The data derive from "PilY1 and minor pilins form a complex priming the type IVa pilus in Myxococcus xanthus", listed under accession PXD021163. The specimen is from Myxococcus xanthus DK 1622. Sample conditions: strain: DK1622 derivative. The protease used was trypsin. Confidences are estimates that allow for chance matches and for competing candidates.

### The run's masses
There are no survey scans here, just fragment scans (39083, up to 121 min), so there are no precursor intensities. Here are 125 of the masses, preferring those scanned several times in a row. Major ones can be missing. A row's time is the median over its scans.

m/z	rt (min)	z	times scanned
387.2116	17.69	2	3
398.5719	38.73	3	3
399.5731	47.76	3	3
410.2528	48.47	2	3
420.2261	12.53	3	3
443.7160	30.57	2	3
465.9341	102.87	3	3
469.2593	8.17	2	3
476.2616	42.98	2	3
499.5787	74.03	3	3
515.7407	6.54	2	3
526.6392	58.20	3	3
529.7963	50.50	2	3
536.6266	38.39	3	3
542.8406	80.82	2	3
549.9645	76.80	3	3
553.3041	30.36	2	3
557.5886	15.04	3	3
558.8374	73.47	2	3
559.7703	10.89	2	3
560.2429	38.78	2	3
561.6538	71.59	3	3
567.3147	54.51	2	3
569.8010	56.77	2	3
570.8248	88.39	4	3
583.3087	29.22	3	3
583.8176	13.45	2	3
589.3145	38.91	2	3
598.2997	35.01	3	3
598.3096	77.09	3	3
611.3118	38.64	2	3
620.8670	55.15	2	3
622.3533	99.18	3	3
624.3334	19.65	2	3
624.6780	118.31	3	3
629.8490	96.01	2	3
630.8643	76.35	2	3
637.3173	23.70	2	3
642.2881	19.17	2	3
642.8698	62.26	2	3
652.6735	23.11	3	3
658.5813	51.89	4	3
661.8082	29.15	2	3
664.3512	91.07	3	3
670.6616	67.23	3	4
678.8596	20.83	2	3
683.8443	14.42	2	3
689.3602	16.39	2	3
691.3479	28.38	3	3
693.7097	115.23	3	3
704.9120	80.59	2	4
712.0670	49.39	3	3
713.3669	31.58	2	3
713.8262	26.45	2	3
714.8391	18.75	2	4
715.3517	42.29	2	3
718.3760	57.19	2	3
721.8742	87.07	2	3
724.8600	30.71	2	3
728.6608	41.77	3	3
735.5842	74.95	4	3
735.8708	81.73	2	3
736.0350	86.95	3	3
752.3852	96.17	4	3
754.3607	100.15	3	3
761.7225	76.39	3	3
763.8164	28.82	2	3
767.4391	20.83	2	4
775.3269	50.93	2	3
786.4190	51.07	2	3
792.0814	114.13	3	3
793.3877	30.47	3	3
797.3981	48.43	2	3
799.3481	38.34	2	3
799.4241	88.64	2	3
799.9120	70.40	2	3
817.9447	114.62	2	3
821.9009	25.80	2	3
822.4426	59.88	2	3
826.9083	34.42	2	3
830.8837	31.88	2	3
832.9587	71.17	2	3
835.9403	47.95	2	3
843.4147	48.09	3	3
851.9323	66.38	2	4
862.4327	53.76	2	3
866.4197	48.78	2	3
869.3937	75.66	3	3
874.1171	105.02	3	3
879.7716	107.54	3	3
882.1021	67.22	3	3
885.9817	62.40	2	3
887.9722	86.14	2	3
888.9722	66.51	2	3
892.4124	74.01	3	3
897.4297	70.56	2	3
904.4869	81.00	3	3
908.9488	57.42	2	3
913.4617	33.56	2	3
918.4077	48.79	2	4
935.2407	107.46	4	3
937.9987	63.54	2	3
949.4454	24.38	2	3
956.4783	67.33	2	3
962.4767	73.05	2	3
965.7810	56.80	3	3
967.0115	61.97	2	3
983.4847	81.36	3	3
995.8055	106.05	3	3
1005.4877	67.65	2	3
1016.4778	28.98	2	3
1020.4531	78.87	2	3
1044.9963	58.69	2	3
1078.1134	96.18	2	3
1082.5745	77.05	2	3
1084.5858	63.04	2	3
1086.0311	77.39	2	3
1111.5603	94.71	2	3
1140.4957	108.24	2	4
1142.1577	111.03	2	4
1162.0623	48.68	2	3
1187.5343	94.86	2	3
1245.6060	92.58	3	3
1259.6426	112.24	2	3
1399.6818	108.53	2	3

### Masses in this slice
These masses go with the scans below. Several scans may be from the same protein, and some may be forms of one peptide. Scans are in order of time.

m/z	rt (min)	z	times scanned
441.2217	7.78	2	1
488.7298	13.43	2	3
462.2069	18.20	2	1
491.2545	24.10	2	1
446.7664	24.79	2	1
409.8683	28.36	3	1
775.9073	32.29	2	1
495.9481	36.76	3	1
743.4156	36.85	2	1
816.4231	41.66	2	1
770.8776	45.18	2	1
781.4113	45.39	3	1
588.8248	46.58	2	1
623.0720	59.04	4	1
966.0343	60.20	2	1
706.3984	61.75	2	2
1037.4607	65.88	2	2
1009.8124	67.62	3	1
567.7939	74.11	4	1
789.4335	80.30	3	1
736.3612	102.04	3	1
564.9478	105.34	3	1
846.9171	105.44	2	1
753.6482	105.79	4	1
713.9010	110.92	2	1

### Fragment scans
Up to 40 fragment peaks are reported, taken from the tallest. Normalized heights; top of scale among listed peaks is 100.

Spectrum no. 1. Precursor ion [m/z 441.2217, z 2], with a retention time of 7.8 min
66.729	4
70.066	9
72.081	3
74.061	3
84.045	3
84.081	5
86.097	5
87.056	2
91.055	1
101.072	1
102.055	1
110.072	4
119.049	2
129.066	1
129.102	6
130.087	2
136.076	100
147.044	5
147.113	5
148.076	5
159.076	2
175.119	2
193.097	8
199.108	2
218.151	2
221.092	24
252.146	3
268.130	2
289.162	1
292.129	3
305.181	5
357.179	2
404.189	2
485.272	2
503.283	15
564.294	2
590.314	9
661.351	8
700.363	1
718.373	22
Marked peaks: y1 at 147.113, y2 at 218.151, y3 at 305.181, y5 at 503.283, y5^2+ at 252.146, y6 at 590.314, y7 at 661.351, y8 at 718.373, b2 at 221.092, b3 at 292.129, y1-H2O at 129.102, y1-NH3 at 130.087, y5-H2O at 485.272, y8-H2O at 700.363, a2 at 193.097, int. GA-CO at 101.072, int. GA at 129.066, int. AS at 159.076, int. PT at 199.108, int. ASPT at 357.179, Imm-P at 70.066, Imm-T at 74.061, Imm-K-NH3 at 84.081, Imm-Y at 136.076
Candidates, best first: {"YGASPTSAK": 0.99}

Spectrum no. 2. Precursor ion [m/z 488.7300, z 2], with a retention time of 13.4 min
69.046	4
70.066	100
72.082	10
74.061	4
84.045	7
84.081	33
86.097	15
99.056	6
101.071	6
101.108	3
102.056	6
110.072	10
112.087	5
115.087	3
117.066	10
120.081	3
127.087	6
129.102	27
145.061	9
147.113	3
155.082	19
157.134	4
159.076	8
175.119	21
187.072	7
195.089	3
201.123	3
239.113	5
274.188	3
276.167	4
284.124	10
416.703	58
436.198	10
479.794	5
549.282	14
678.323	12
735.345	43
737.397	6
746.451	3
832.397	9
Marked peaks: y1 at 175.119, y2 at 276.167, y3 at 436.198, y4 at 549.282, y5 at 678.323, y6 at 735.345, y7 at 832.397, y7^2+ at 416.703, b2 at 145.061, a2 at 117.066, int. PG-CO at 127.087, int. PG at 155.082, int. GE-CO at 159.076, int. GE at 187.072, int. PGE at 284.124, Imm-P at 70.066, Imm-T at 74.061, Imm-E-H2O at 84.045, Imm-L/I at 86.097, Imm-E at 102.056, Imm-R-NH3 at 112.087
Candidates, best first: {"GSPGELC(cam)TR": 0.99}

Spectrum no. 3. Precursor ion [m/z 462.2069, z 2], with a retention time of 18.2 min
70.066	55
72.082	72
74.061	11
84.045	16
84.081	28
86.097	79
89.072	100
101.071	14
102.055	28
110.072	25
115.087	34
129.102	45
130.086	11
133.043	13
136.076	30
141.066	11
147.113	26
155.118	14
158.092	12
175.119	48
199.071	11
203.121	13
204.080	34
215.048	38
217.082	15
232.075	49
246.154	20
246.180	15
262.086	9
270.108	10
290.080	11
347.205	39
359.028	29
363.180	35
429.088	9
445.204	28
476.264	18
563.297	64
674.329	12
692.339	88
Marked peaks: y1 at 175.119, y3 at 363.180, y4 at 476.264, y5 at 563.297, y6 at 692.339, b2 at 232.075, y1-NH3 at 158.092, y6-H2O at 674.329, a2 at 204.080, Imm-E-H2O at 84.045, Imm-L/I at 86.097, Imm-E at 102.055, Imm-C(cam) at 133.043
Candidates, best first: {"AC(cam)ESLGMR": 0.99}

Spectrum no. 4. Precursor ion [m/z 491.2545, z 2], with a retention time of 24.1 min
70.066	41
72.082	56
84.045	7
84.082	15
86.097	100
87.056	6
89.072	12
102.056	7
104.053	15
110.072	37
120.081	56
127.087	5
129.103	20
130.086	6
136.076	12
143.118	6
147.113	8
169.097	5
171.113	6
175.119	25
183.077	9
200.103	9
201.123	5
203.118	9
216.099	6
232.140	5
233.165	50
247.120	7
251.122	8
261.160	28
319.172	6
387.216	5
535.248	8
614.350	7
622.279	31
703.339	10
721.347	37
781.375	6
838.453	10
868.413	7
Marked peaks: y1 at 175.119, y3 at 319.172, y5 at 535.248, y6 at 622.279, y7 at 721.347, y8 at 868.413, b2 at 261.160, y4-NH3^2+ at 216.099, y7-H2O at 703.339, a2 at 233.165, Imm-V at 72.082, Imm-E-H2O at 84.045, Imm-L/I at 86.097, Imm-E at 102.056, Imm-F at 120.081
Candidates, best first: {"LFVSSEGSR": 0.99}

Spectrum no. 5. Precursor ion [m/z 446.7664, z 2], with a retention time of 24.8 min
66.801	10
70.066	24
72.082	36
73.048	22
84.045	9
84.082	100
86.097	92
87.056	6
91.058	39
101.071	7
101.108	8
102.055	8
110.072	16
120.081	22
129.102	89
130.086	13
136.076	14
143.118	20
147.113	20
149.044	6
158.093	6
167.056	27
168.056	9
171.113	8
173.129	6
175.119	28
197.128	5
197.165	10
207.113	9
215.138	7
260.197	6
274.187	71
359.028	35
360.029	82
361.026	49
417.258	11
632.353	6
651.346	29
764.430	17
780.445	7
Marked peaks: y1 at 175.119, y2 at 274.187, y5 at 651.346, y6 at 764.430, y1-NH3 at 158.093, a1 at 101.108, Imm-V at 72.082, Imm-K-NH3 at 84.082, Imm-L/I at 86.097, Imm-Y at 136.076
Candidates, best first: {"KLYVDVR": 0.98}

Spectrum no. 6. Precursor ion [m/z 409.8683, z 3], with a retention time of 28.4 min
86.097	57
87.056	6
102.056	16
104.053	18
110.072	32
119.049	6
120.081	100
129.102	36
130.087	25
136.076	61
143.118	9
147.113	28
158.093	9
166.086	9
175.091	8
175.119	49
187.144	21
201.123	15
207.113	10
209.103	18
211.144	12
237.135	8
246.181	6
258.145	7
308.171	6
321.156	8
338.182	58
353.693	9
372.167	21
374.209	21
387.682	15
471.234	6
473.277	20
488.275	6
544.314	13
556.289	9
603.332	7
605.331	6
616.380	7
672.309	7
Marked peaks: y1 at 175.119, y2 at 338.182, y4 at 556.289, b3 at 372.167, b4 at 471.234, b6 at 672.309, y1-NH3 at 158.093, y2-NH3 at 321.156, a2 at 207.113, int. AH at 209.103, int. HV at 237.135, int. AHV at 308.171, Imm-N at 87.056, Imm-H at 110.072, Imm-F at 120.081, Imm-Y at 136.076
Candidates, best first: {"YAHVSNFAYR": 0.99}

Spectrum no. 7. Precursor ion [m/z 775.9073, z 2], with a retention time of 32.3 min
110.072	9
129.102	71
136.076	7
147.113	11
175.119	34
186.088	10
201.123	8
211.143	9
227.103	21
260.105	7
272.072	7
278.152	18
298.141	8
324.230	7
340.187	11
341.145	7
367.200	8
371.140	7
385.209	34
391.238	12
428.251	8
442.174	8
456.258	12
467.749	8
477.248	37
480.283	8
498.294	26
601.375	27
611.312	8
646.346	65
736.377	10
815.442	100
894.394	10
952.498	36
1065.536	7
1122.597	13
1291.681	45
Marked peaks: y1 at 175.119, y4 at 456.258, y7 at 815.442, y8 at 952.498, y11 at 1291.681, y11^2+ at 646.346, b6 at 736.377, y8-H2O^2+ at 467.749, int. PE at 227.103, int. PEI at 340.187, int. PEIH at 477.248, Imm-H at 110.072, Imm-Y at 136.076
Candidates, best first: {"MKPEIHPVYPPSR": 0.90}

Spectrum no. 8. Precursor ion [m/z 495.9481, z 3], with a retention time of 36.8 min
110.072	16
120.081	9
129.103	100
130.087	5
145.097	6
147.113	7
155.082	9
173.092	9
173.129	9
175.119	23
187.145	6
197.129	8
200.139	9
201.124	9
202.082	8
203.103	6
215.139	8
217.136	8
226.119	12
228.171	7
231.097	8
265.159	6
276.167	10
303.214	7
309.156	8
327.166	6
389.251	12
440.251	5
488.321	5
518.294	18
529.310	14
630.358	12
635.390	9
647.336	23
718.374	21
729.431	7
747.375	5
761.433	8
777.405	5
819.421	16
Marked peaks: y1 at 175.119, y2 at 276.167, y3 at 389.251, y4 at 518.294, y5 at 647.336, y6 at 718.374, y7 at 819.421, b2 at 228.171, int. PGA at 226.119, int. PGAT at 327.166, int. PGATL at 440.251
Candidates, best first: {"VKPGATLTAEELTR": 0.99}

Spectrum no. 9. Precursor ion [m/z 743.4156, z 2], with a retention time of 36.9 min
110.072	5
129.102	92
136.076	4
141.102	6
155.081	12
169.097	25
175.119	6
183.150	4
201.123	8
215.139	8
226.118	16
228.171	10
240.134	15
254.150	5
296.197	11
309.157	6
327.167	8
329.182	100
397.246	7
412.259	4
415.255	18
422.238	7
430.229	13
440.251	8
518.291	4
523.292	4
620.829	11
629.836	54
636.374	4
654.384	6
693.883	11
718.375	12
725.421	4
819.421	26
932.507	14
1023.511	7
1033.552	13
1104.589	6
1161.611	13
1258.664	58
The same neutral mass as scan 8, in a different charge state and at about the same time. The peaks in common include that scan's b2, y1, y4, y6 and y7.
Marked peaks: y1 at 175.119, y4 at 518.291, y6 at 718.375, y7 at 819.421, y8 at 932.507, y9 at 1033.552, y10 at 1104.589, y11 at 1161.611, y12 at 1258.664, y12^2+ at 629.836, y13^2+ at 693.883, b2 at 228.171, y12-H2O^2+ at 620.829, int. PGA at 226.118, int. PGAT at 327.167, int. PGATL at 440.251
Candidates, best first: {"VKPGATLTAEELTR": 0.99}

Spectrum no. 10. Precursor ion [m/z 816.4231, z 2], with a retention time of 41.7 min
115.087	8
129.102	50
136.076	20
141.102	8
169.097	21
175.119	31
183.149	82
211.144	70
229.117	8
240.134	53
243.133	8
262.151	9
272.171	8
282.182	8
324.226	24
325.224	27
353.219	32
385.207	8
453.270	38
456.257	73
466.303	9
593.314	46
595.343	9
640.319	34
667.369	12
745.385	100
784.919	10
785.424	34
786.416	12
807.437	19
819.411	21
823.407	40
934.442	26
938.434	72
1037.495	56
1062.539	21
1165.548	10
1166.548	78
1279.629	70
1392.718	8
Marked peaks: y1 at 175.119, y2 at 272.171, y4 at 456.257, y5 at 593.314, y7 at 823.407, y8 at 938.434, y9 at 1037.495, y10 at 1166.548, y11 at 1279.629, y11^2+ at 640.319, y12 at 1392.718, y13^2+ at 745.385, b3 at 240.134, b4 at 353.219, b5 at 466.303, b6 at 595.343, a2 at 115.087, a4 at 325.224, int. AP-CO at 141.102, int. AP at 169.097, int. PI-CO at 183.149, int. PI at 211.144, int. EV at 229.117, int. LE at 243.133, int. API at 282.182, int. PIL at 324.226, int. PILE at 453.270, int. PILEVD at 667.369
Candidates, best first: {"AAPILEVDTEHPSPR": 0.99}

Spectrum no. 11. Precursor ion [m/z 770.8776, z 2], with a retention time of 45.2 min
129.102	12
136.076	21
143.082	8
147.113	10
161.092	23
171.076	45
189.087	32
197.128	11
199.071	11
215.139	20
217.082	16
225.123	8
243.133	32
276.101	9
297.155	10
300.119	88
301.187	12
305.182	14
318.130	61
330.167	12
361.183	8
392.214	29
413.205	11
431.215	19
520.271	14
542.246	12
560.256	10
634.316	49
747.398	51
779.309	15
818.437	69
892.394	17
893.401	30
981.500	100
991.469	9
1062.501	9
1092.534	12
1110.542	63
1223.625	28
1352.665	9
Marked peaks: y1 at 147.113, y3 at 305.182, y4 at 392.214, y5 at 520.271, y6 at 634.316, y7 at 747.398, y8 at 818.437, y9 at 981.500, y10 at 1110.542, y11 at 1223.625, y12 at 1352.665, b2 at 189.087, b3 at 318.130, b4 at 431.215, b5 at 560.256, y1-H2O at 129.102, y10-H2O at 1092.534, b2-H2O at 171.076, b3-H2O at 300.119, b4-H2O at 413.205, b5-H2O at 542.246, a2 at 161.092, int. SE-H2O at 199.071, int. EL-CO at 215.139, int. SE at 217.082, int. EL-H2O at 225.123, int. EL at 243.133, int. SEL at 330.167, Imm-Y at 136.076
Candidates, best first: {"TSELEYALNQSGTK": 0.99}

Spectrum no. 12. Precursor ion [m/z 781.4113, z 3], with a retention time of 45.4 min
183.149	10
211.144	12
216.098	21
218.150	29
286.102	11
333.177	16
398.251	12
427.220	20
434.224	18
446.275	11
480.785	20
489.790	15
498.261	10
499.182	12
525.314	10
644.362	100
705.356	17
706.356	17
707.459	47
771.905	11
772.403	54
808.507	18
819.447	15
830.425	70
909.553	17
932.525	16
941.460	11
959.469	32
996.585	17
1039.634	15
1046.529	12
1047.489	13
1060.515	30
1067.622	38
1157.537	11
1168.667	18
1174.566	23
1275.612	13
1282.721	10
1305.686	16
Marked peaks: y2 at 218.150, y3 at 333.177, y4 at 434.224, y6 at 644.362, y8 at 830.425, y9 at 959.469, y10 at 1060.515, y11 at 1174.566, y12 at 1275.612, b4 at 398.251, b7 at 707.459, b8 at 808.507, b9 at 909.553, b10 at 996.585, b11 at 1067.622, b12 at 1168.667, b13 at 1282.721, y9-H2O at 941.460, y11-NH3 at 1157.537, b9-H2O^2+ at 446.275, b10-H2O^2+ at 489.790, b11-H2O^2+ at 525.314, int. PL-CO at 183.149, int. PL at 211.144, int. TN at 216.098, int. PLTD at 427.220
Candidates, best first: {"ALGRPLVTTSATNTEGEPLTDAK": 0.99}

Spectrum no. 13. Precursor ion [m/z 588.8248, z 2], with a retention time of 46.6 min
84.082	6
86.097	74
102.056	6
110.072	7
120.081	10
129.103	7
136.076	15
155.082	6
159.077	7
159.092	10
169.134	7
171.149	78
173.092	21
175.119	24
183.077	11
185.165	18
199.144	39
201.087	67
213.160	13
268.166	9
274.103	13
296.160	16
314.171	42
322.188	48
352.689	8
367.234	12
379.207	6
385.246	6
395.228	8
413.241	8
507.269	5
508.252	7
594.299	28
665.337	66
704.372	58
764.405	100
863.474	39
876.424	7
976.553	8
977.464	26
Marked peaks: y1 at 175.119, y2 at 322.188, y3 at 379.207, y4 at 507.269, y5 at 594.299, y6 at 665.337, y7 at 764.405, y8 at 863.474, y9 at 976.553, b2 at 201.087, b3 at 314.171, b4 at 413.241, b2-H2O at 183.077, b3-H2O at 296.160, b4-H2O at 395.228, a1 at 102.056, a2 at 173.092, a4 at 385.246, int. AS at 159.077, int. LV-CO at 185.165, int. LV at 213.160, Imm-L/I at 86.097, Imm-F at 120.081
Candidates, best first: {"EALVVASQGFR": 0.99}
Likely also present: VVTGDPVADFR, 2+, precursor 588.31. Ions: b2 at 199.144, y4 at 508.252, y6 at 704.372, y8 at 876.424, y9 at 977.464

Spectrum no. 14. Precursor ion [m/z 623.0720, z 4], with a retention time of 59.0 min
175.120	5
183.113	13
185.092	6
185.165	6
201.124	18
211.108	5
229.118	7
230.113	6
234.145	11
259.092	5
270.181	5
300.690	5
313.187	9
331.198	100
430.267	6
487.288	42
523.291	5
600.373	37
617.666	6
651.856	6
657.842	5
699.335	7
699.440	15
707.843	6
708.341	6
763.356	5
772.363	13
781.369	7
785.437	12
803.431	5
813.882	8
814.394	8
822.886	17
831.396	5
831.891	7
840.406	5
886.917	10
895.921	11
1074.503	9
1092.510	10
Marked peaks: y2 at 234.145, y3 at 331.198, y4 at 430.267, y5 at 487.288, y6 at 600.373, y6^2+ at 300.690, y7 at 699.440, y16^2+ at 803.431, b2 at 229.118, b9 at 1092.510, b14^2+ at 781.369, b15^2+ at 831.891, b16^2+ at 895.921, y3-H2O at 313.187, b2-H2O at 211.108, b9-H2O at 1074.503, b13-H2O^2+ at 707.843, b14-H2O^2+ at 772.363, b15-H2O^2+ at 822.886, b16-H2O^2+ at 886.917, a2 at 201.124, int. PS at 185.092, int. TQ at 230.113, int. EE at 259.092, int. VIG at 270.181, b13-H2O^2+ isotope at 708.341
Candidates, best first: {"EVEEFLHAHPGVSETQVIGVPSK": 0.99}

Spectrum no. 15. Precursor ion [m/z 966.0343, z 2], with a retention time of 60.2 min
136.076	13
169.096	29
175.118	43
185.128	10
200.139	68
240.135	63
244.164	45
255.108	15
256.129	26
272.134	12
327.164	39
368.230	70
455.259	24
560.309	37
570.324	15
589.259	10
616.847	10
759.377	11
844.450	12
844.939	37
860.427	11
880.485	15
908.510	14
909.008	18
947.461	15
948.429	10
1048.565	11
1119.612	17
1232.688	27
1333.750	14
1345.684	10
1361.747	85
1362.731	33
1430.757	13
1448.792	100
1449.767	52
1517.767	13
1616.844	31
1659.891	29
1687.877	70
Marked peaks: y2 at 244.164, y6 at 570.324, b2 at 272.134, b8 at 880.485, b10 at 1048.565, b11 at 1119.612, b11^2+ at 560.309, b12 at 1232.688, b12^2+ at 616.847, b13 at 1361.747, b14 at 1448.792, b16 at 1616.844, b17 at 1687.877, b17^2+ at 844.450, b18^2+ at 908.510, y4-H2O at 368.230, b2-NH3 at 255.108, b14-H2O at 1430.757, a17 at 1659.891, int. PA at 169.096, int. AL at 185.128, int. AK at 200.139, int. PAA at 240.135, int. SPA at 256.129, int. SPAA at 327.164, b18^2+ isotope at 909.008
Candidates, best first: {"DRPPILTSPAALESPAAKP": 0.99}

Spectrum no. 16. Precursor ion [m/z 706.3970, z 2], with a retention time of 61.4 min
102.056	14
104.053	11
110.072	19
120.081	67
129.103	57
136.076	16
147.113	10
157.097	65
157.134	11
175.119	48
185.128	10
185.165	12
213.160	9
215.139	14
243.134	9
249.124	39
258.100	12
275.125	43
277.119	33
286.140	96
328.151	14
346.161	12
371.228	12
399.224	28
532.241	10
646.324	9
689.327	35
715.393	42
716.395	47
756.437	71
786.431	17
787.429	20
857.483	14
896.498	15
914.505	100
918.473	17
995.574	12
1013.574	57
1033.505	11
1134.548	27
Marked peaks: y1 at 175.119, y7 at 756.437, y8 at 857.483, y9 at 914.505, y10 at 1013.574, b2 at 157.097, b3 at 286.140, b4 at 399.224, y9-H2O at 896.498, a2 at 129.103, a4 at 371.228, int. IV-CO at 185.165, int. IV at 213.160, int. EI-CO at 215.139, int. EI at 243.134, Imm-E at 102.056
Candidates, best first: {"GVEIVGTPLSAVNR": 0.99}

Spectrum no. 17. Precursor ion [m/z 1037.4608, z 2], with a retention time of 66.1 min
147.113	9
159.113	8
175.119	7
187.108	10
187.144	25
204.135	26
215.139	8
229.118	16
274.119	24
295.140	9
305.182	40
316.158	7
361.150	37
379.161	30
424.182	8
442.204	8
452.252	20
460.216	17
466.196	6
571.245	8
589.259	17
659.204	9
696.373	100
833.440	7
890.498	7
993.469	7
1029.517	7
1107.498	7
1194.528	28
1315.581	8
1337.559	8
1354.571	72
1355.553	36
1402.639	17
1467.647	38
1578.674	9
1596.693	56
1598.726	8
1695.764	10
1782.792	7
Marked peaks: y1 at 147.113, y2 at 204.135, y3 at 305.182, y4 at 452.252, y6 at 696.373, y8 at 993.469, y9 at 1107.498, y10 at 1194.528, y11 at 1354.571, y12 at 1467.647, y13 at 1596.693, y14 at 1695.764, y15 at 1782.792, b4 at 379.161, y2-NH3 at 187.108, y13-H2O at 1578.674, b3-H2O at 274.119, b4-H2O at 361.150, b5-H2O at 460.216, b6-H2O at 589.259, int. VE at 229.118
Candidates, best first: {"GSFSVEIC(cam)SNC(cam)HPFFTGK": 0.99}

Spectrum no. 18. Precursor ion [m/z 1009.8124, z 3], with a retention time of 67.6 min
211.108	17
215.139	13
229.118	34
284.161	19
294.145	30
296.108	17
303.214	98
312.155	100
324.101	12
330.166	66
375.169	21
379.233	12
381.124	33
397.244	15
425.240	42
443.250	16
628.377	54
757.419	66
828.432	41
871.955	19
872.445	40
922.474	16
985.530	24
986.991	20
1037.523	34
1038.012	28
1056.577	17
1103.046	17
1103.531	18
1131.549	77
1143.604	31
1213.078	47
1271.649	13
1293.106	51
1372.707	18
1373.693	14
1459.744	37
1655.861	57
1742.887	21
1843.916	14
Marked peaks: y2 at 303.214, y5 at 628.377, y6 at 757.419, y7 at 872.445, y8 at 985.530, y9 at 1056.577, y10 at 1143.604, y11 at 1271.649, y12 at 1372.707, y13 at 1459.744, y15 at 1655.861, y15^2+ at 828.432, y16 at 1742.887, y16^2+ at 871.955, y17^2+ at 922.474, y18^2+ at 986.991, y19^2+ at 1037.523, y20^2+ at 1103.046, y21^2+ at 1131.549, y22^2+ at 1213.078, y23^2+ at 1293.106, b2 at 229.118, b3 at 330.166, b4 at 443.250, b2-H2O at 211.108, b3-H2O at 312.155, b4-H2O at 425.240, int. TI at 215.139, int. SPV at 284.161, int. C(cam)Y-CO at 296.108, int. C(cam)Y at 324.101, int. TIC(cam) at 375.169, int. C(cam)YG at 381.124
Candidates, best first: {"EVTIC(cam)YGMTETSPVSTQSALDEPLDKR": 0.99}

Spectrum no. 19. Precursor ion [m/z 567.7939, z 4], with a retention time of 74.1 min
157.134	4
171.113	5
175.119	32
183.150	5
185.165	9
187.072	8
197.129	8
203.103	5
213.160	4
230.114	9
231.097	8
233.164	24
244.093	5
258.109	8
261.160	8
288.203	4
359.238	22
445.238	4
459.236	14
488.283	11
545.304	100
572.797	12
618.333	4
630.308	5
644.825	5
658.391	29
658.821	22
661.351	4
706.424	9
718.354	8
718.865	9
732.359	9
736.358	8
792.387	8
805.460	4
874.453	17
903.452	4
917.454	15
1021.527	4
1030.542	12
Marked peaks: y1 at 175.119, y2 at 288.203, y3 at 359.238, y4 at 488.283, y5 at 545.304, y6 at 658.391, y7 at 805.460, b3 at 230.114, b9 at 917.454, b9^2+ at 459.236, b10 at 1030.542, b11^2+ at 572.797, b12^2+ at 630.308, b13^2+ at 658.821, b14^2+ at 732.359, int. IG at 171.113, int. VL-CO at 185.165, int. GE at 187.072, int. VL at 213.160, int. FI-CO at 233.164, int. GEA at 258.109, int. FI at 261.160
Candidates, best first: {"GATLSHHNVLNN(deam)GFFIGEALR": 0.95}

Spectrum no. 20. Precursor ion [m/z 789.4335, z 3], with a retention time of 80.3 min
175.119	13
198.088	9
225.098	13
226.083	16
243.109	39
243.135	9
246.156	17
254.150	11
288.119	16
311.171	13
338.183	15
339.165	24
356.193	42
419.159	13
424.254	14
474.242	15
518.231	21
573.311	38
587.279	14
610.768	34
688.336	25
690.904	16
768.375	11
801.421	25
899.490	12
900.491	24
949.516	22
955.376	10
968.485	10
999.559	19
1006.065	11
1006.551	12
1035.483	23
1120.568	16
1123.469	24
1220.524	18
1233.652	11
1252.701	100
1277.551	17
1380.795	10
Marked peaks: y1 at 175.119, y4 at 474.242, y5 at 573.311, y6 at 688.336, y7 at 801.421, y8 at 900.491, y9 at 999.559, y12 at 1252.701, y13 at 1380.795, y13^2+ at 690.904, y18^2+ at 949.516, y19^2+ at 1006.065, b2 at 243.109, b3 at 356.193, b2-H2O at 225.098, b2-NH3 at 226.083, b3-H2O at 338.183, b3-NH3 at 339.165, b9-H2O at 968.485, int. PGV at 254.150, int. TAD at 288.119, int. TADM at 419.159
Candidates, best first: {"QNLITADMVKPGVVVIDVGQNR": 0.99}

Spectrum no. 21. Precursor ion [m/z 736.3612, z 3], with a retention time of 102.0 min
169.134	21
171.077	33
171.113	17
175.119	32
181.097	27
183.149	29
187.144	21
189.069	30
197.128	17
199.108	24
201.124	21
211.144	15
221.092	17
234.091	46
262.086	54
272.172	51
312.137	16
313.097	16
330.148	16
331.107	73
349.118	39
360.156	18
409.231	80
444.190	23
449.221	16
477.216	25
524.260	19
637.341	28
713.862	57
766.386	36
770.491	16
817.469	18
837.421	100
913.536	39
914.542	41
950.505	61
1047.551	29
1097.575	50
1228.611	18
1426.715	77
Marked peaks: y1 at 175.119, y2 at 272.172, y3 at 409.231, y4 at 524.260, y5 at 637.341, y6 at 766.386, y7 at 837.421, y8 at 950.505, y9 at 1097.575, y10 at 1228.611, y12 at 1426.715, y12^2+ at 713.862, b2 at 262.086, b3 at 349.118, b3-H2O at 331.107, b4-H2O at 444.190, a2 at 234.091, int. VP-CO at 169.134, int. PT-CO at 171.113, int. PT-H2O at 181.097, int. VP at 197.128, int. PT at 199.108, int. SL at 201.124, int. YG at 221.092, int. PTM-H2O at 312.137, int. PTM at 330.148, int. PTMF at 477.216
Candidates, best first: {"C(cam)TSLYGVPTMFIAELDHPR": 0.99}

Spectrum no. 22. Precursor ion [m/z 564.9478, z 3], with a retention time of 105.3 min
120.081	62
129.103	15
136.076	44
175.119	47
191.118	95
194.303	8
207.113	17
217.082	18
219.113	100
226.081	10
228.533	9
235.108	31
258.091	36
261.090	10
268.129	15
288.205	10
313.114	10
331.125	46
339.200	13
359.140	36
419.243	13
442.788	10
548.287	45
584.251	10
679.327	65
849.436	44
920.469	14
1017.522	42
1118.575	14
Marked peaks: y1 at 175.119, y2 at 288.205, y3 at 419.243, y4 at 548.287, y5 at 679.327, y7 at 849.436, y8 at 920.469, y9 at 1017.522, y10 at 1118.575, b2 at 219.113, a2 at 191.118, int. PC(cam) at 258.091, int. ME at 261.090, int. PAGI at 339.200, int. PC(cam)T at 359.140, int. PC(cam)TPAG at 584.251, Imm-F at 120.081
Candidates, best first: {"AFVPC(cam)TPAGIMEMLR": 0.99}

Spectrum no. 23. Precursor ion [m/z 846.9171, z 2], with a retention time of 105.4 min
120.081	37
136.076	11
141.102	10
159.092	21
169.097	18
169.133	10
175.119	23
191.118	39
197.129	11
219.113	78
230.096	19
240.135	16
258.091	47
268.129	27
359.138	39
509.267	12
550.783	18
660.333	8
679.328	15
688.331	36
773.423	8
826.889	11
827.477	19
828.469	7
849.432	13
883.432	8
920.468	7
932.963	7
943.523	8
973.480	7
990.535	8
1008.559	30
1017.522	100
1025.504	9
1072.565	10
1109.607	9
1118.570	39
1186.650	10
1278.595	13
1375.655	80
The same neutral mass as scan 22, at another charge and at about the same time. Recurring here: scan 22's b2, y1, y5, y7, y8, y9 and y10.
Marked peaks: y1 at 175.119, y5 at 679.328, y7 at 849.432, y8 at 920.468, y9 at 1017.522, y9^2+ at 509.267, y10 at 1118.570, y11 at 1278.595, y12 at 1375.655, y12^2+ at 688.331, b2 at 219.113, y10-H2O^2+ at 550.783, a2 at 191.118, int. PA-CO at 141.102, int. PA at 169.097, int. VP-CO at 169.133, int. VP at 197.129, int. PC(cam)-CO at 230.096, int. PC(cam) at 258.091, int. PC(cam)T at 359.138, Imm-F at 120.081
Candidates, best first: {"AFVPC(cam)TPAGIMEMLR": 0.99}

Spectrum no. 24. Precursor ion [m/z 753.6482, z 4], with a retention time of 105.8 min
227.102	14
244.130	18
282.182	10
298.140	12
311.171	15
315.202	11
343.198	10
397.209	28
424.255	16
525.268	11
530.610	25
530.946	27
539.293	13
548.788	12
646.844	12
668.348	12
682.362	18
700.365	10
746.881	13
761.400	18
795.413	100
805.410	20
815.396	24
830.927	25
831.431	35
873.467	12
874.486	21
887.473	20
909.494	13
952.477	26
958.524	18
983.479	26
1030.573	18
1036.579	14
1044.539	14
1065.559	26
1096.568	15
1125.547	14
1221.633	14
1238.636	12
Marked peaks: y6 at 668.348, y7 at 805.410, y8 at 952.477, y9 at 1065.559, y11 at 1221.633, y12^2+ at 646.844, y13^2+ at 682.362, y14^2+ at 746.881, y15^2+ at 795.413, y15^3+ at 530.610, y16^2+ at 830.927, y17^2+ at 887.473, b4 at 311.171, b5 at 424.255, b12 at 1125.547, b13 at 1238.636, int. PE at 227.102, int. PAI at 282.182, int. APE at 298.140, int. PAID at 397.209, int. PEAAGV at 525.268, y15^3+ isotope at 530.946, y16^2+ isotope at 831.431
Candidates, best first: {"AAPAIDPYTGPAILAPEAAGVLFHEAVGHR": 0.99}

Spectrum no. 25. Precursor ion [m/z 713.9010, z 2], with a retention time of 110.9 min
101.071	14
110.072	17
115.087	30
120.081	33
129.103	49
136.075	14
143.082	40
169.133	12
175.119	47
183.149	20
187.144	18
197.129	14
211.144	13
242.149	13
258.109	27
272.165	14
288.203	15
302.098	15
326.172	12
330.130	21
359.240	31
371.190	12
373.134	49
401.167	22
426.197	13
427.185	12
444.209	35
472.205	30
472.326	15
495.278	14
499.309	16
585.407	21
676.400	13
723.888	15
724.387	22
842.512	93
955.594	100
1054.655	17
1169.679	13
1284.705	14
Marked peaks: y1 at 175.119, y2 at 288.203, y3 at 359.240, y4 at 472.326, y5 at 585.407, y7 at 842.512, y8 at 955.594, y9 at 1054.655, y10 at 1169.679, y11 at 1284.705, b2 at 143.082, b3 at 258.109, b4 at 373.134, b5 at 472.205, a2 at 115.087, a5 at 444.209, int. IQ at 242.149, int. ADD at 302.098, int. DDV at 330.130, int. IQE at 371.190, int. ADDV at 401.167, Imm-Q at 101.071
Candidates, best first: {"AADDVIQELLALR": 0.99}

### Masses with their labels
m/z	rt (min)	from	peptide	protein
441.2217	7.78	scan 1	YGASPTSAK	rpmE
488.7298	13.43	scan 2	GSPGELC(cam)TR	AMP-binding enzyme (Q1DBZ8)
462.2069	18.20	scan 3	AC(cam)ESLGMR	folD1
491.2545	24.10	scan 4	LFVSSEGSR	TldD/PmbA family protein (Q1D8W6)
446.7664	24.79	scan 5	KLYVDVR	TldD/PmbA family protein (Q1D8W6)
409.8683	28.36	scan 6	YAHVSNFAYR	Sua5/YciO/YrdC/YwlC family protein (Q1D5P5)
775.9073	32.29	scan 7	MKPEIHPVYPPSR	rpmE
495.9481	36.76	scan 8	VKPGATLTAEELTR	AMP-binding enzyme (Q1DBZ8)
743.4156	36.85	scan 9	VKPGATLTAEELTR	AMP-binding enzyme (Q1DBZ8)
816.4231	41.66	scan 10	AAPILEVDTEHPSPR	Sua5/YciO/YrdC/YwlC family protein (Q1D5P5)
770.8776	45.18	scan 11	TSELEYALNQSGTK	AMP-binding enzyme (Q1DBZ8)
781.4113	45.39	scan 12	ALGRPLVTTSATNTEGEPLTDAK	Sua5/YciO/YrdC/YwlC family protein (Q1D5P5)
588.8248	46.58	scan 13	EALVVASQGFR	AMP-binding enzyme (Q1DBZ8)
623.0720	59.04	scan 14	EVEEFLHAHPGVSETQVIGVPSK	AMP-binding enzyme (Q1DBZ8)
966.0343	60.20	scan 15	DRPPILTSPAALESPAAKP	TldD/PmbA family protein (Q1D8W6)
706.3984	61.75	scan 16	GVEIVGTPLSAVNR	TldD/PmbA family protein (Q1D8W6)
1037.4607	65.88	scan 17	GSFSVEIC(cam)SNC(cam)HPFFTGK	rpmE
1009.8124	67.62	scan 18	EVTIC(cam)YGMTETSPVSTQSALDEPLDKR	AMP-binding enzyme (Q1DBZ8)
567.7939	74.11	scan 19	GATLSHHNVLNN(deam)GFFIGEALR	AMP-binding enzyme (Q1DBZ8)
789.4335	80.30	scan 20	QNLITADMVKPGVVVIDVGQNR	folD1
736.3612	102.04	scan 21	C(cam)TSLYGVPTMFIAELDHPR	AMP-binding enzyme (Q1DBZ8)
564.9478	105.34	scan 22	AFVPC(cam)TPAGIMEMLR	folD1
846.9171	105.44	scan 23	AFVPC(cam)TPAGIMEMLR	folD1
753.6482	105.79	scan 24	AAPAIDPYTGPAILAPEAAGVLFHEAVGHR	TldD/PmbA family protein (Q1D8W6)
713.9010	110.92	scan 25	AADDVIQELLALR	TldD/PmbA family protein (Q1D8W6)

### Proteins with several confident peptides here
- Scans 1, 7 and 17: 3 peptides of Large ribosomal subunit protein bL31 (rpmE, Q1D230). These scans cover residues 1-13, 29-46 and 63-71 of its 73 residues.
- Scans 2, 8, 9, 11, 13, 14, 18, 19 and 21: 8 peptides of AMP-binding enzyme (MXAN_1573, Q1DBZ8). These scans cover residues 41-51, 112-125, 204-224, 278-296, 331-357, 384-392, 452-474 and 486-499 of its 552 residues.
- Scans 3, 20, 22 and 23: 3 peptides of Bifunctional protein FolD 1 (folD1, Q1DA76). These scans cover residues 55-62, 136-150 and 214-235 of its 292 residues.
- Scans 4, 5, 15, 16, 24 and 25: 6 peptides of TldD/PmbA family protein (MXAN_2690, Q1D8W6). These scans cover residues 103-109, 242-250, 297-339, 514-527 and 573-591 of its 591 residues.
- Scans 6, 10 and 12: 3 peptides of Sua5/YciO/YrdC/YwlC family protein (MXAN_3846, Q1D5P5). These scans cover residues 2-16, 79-88 and 135-157 of its 203 residues.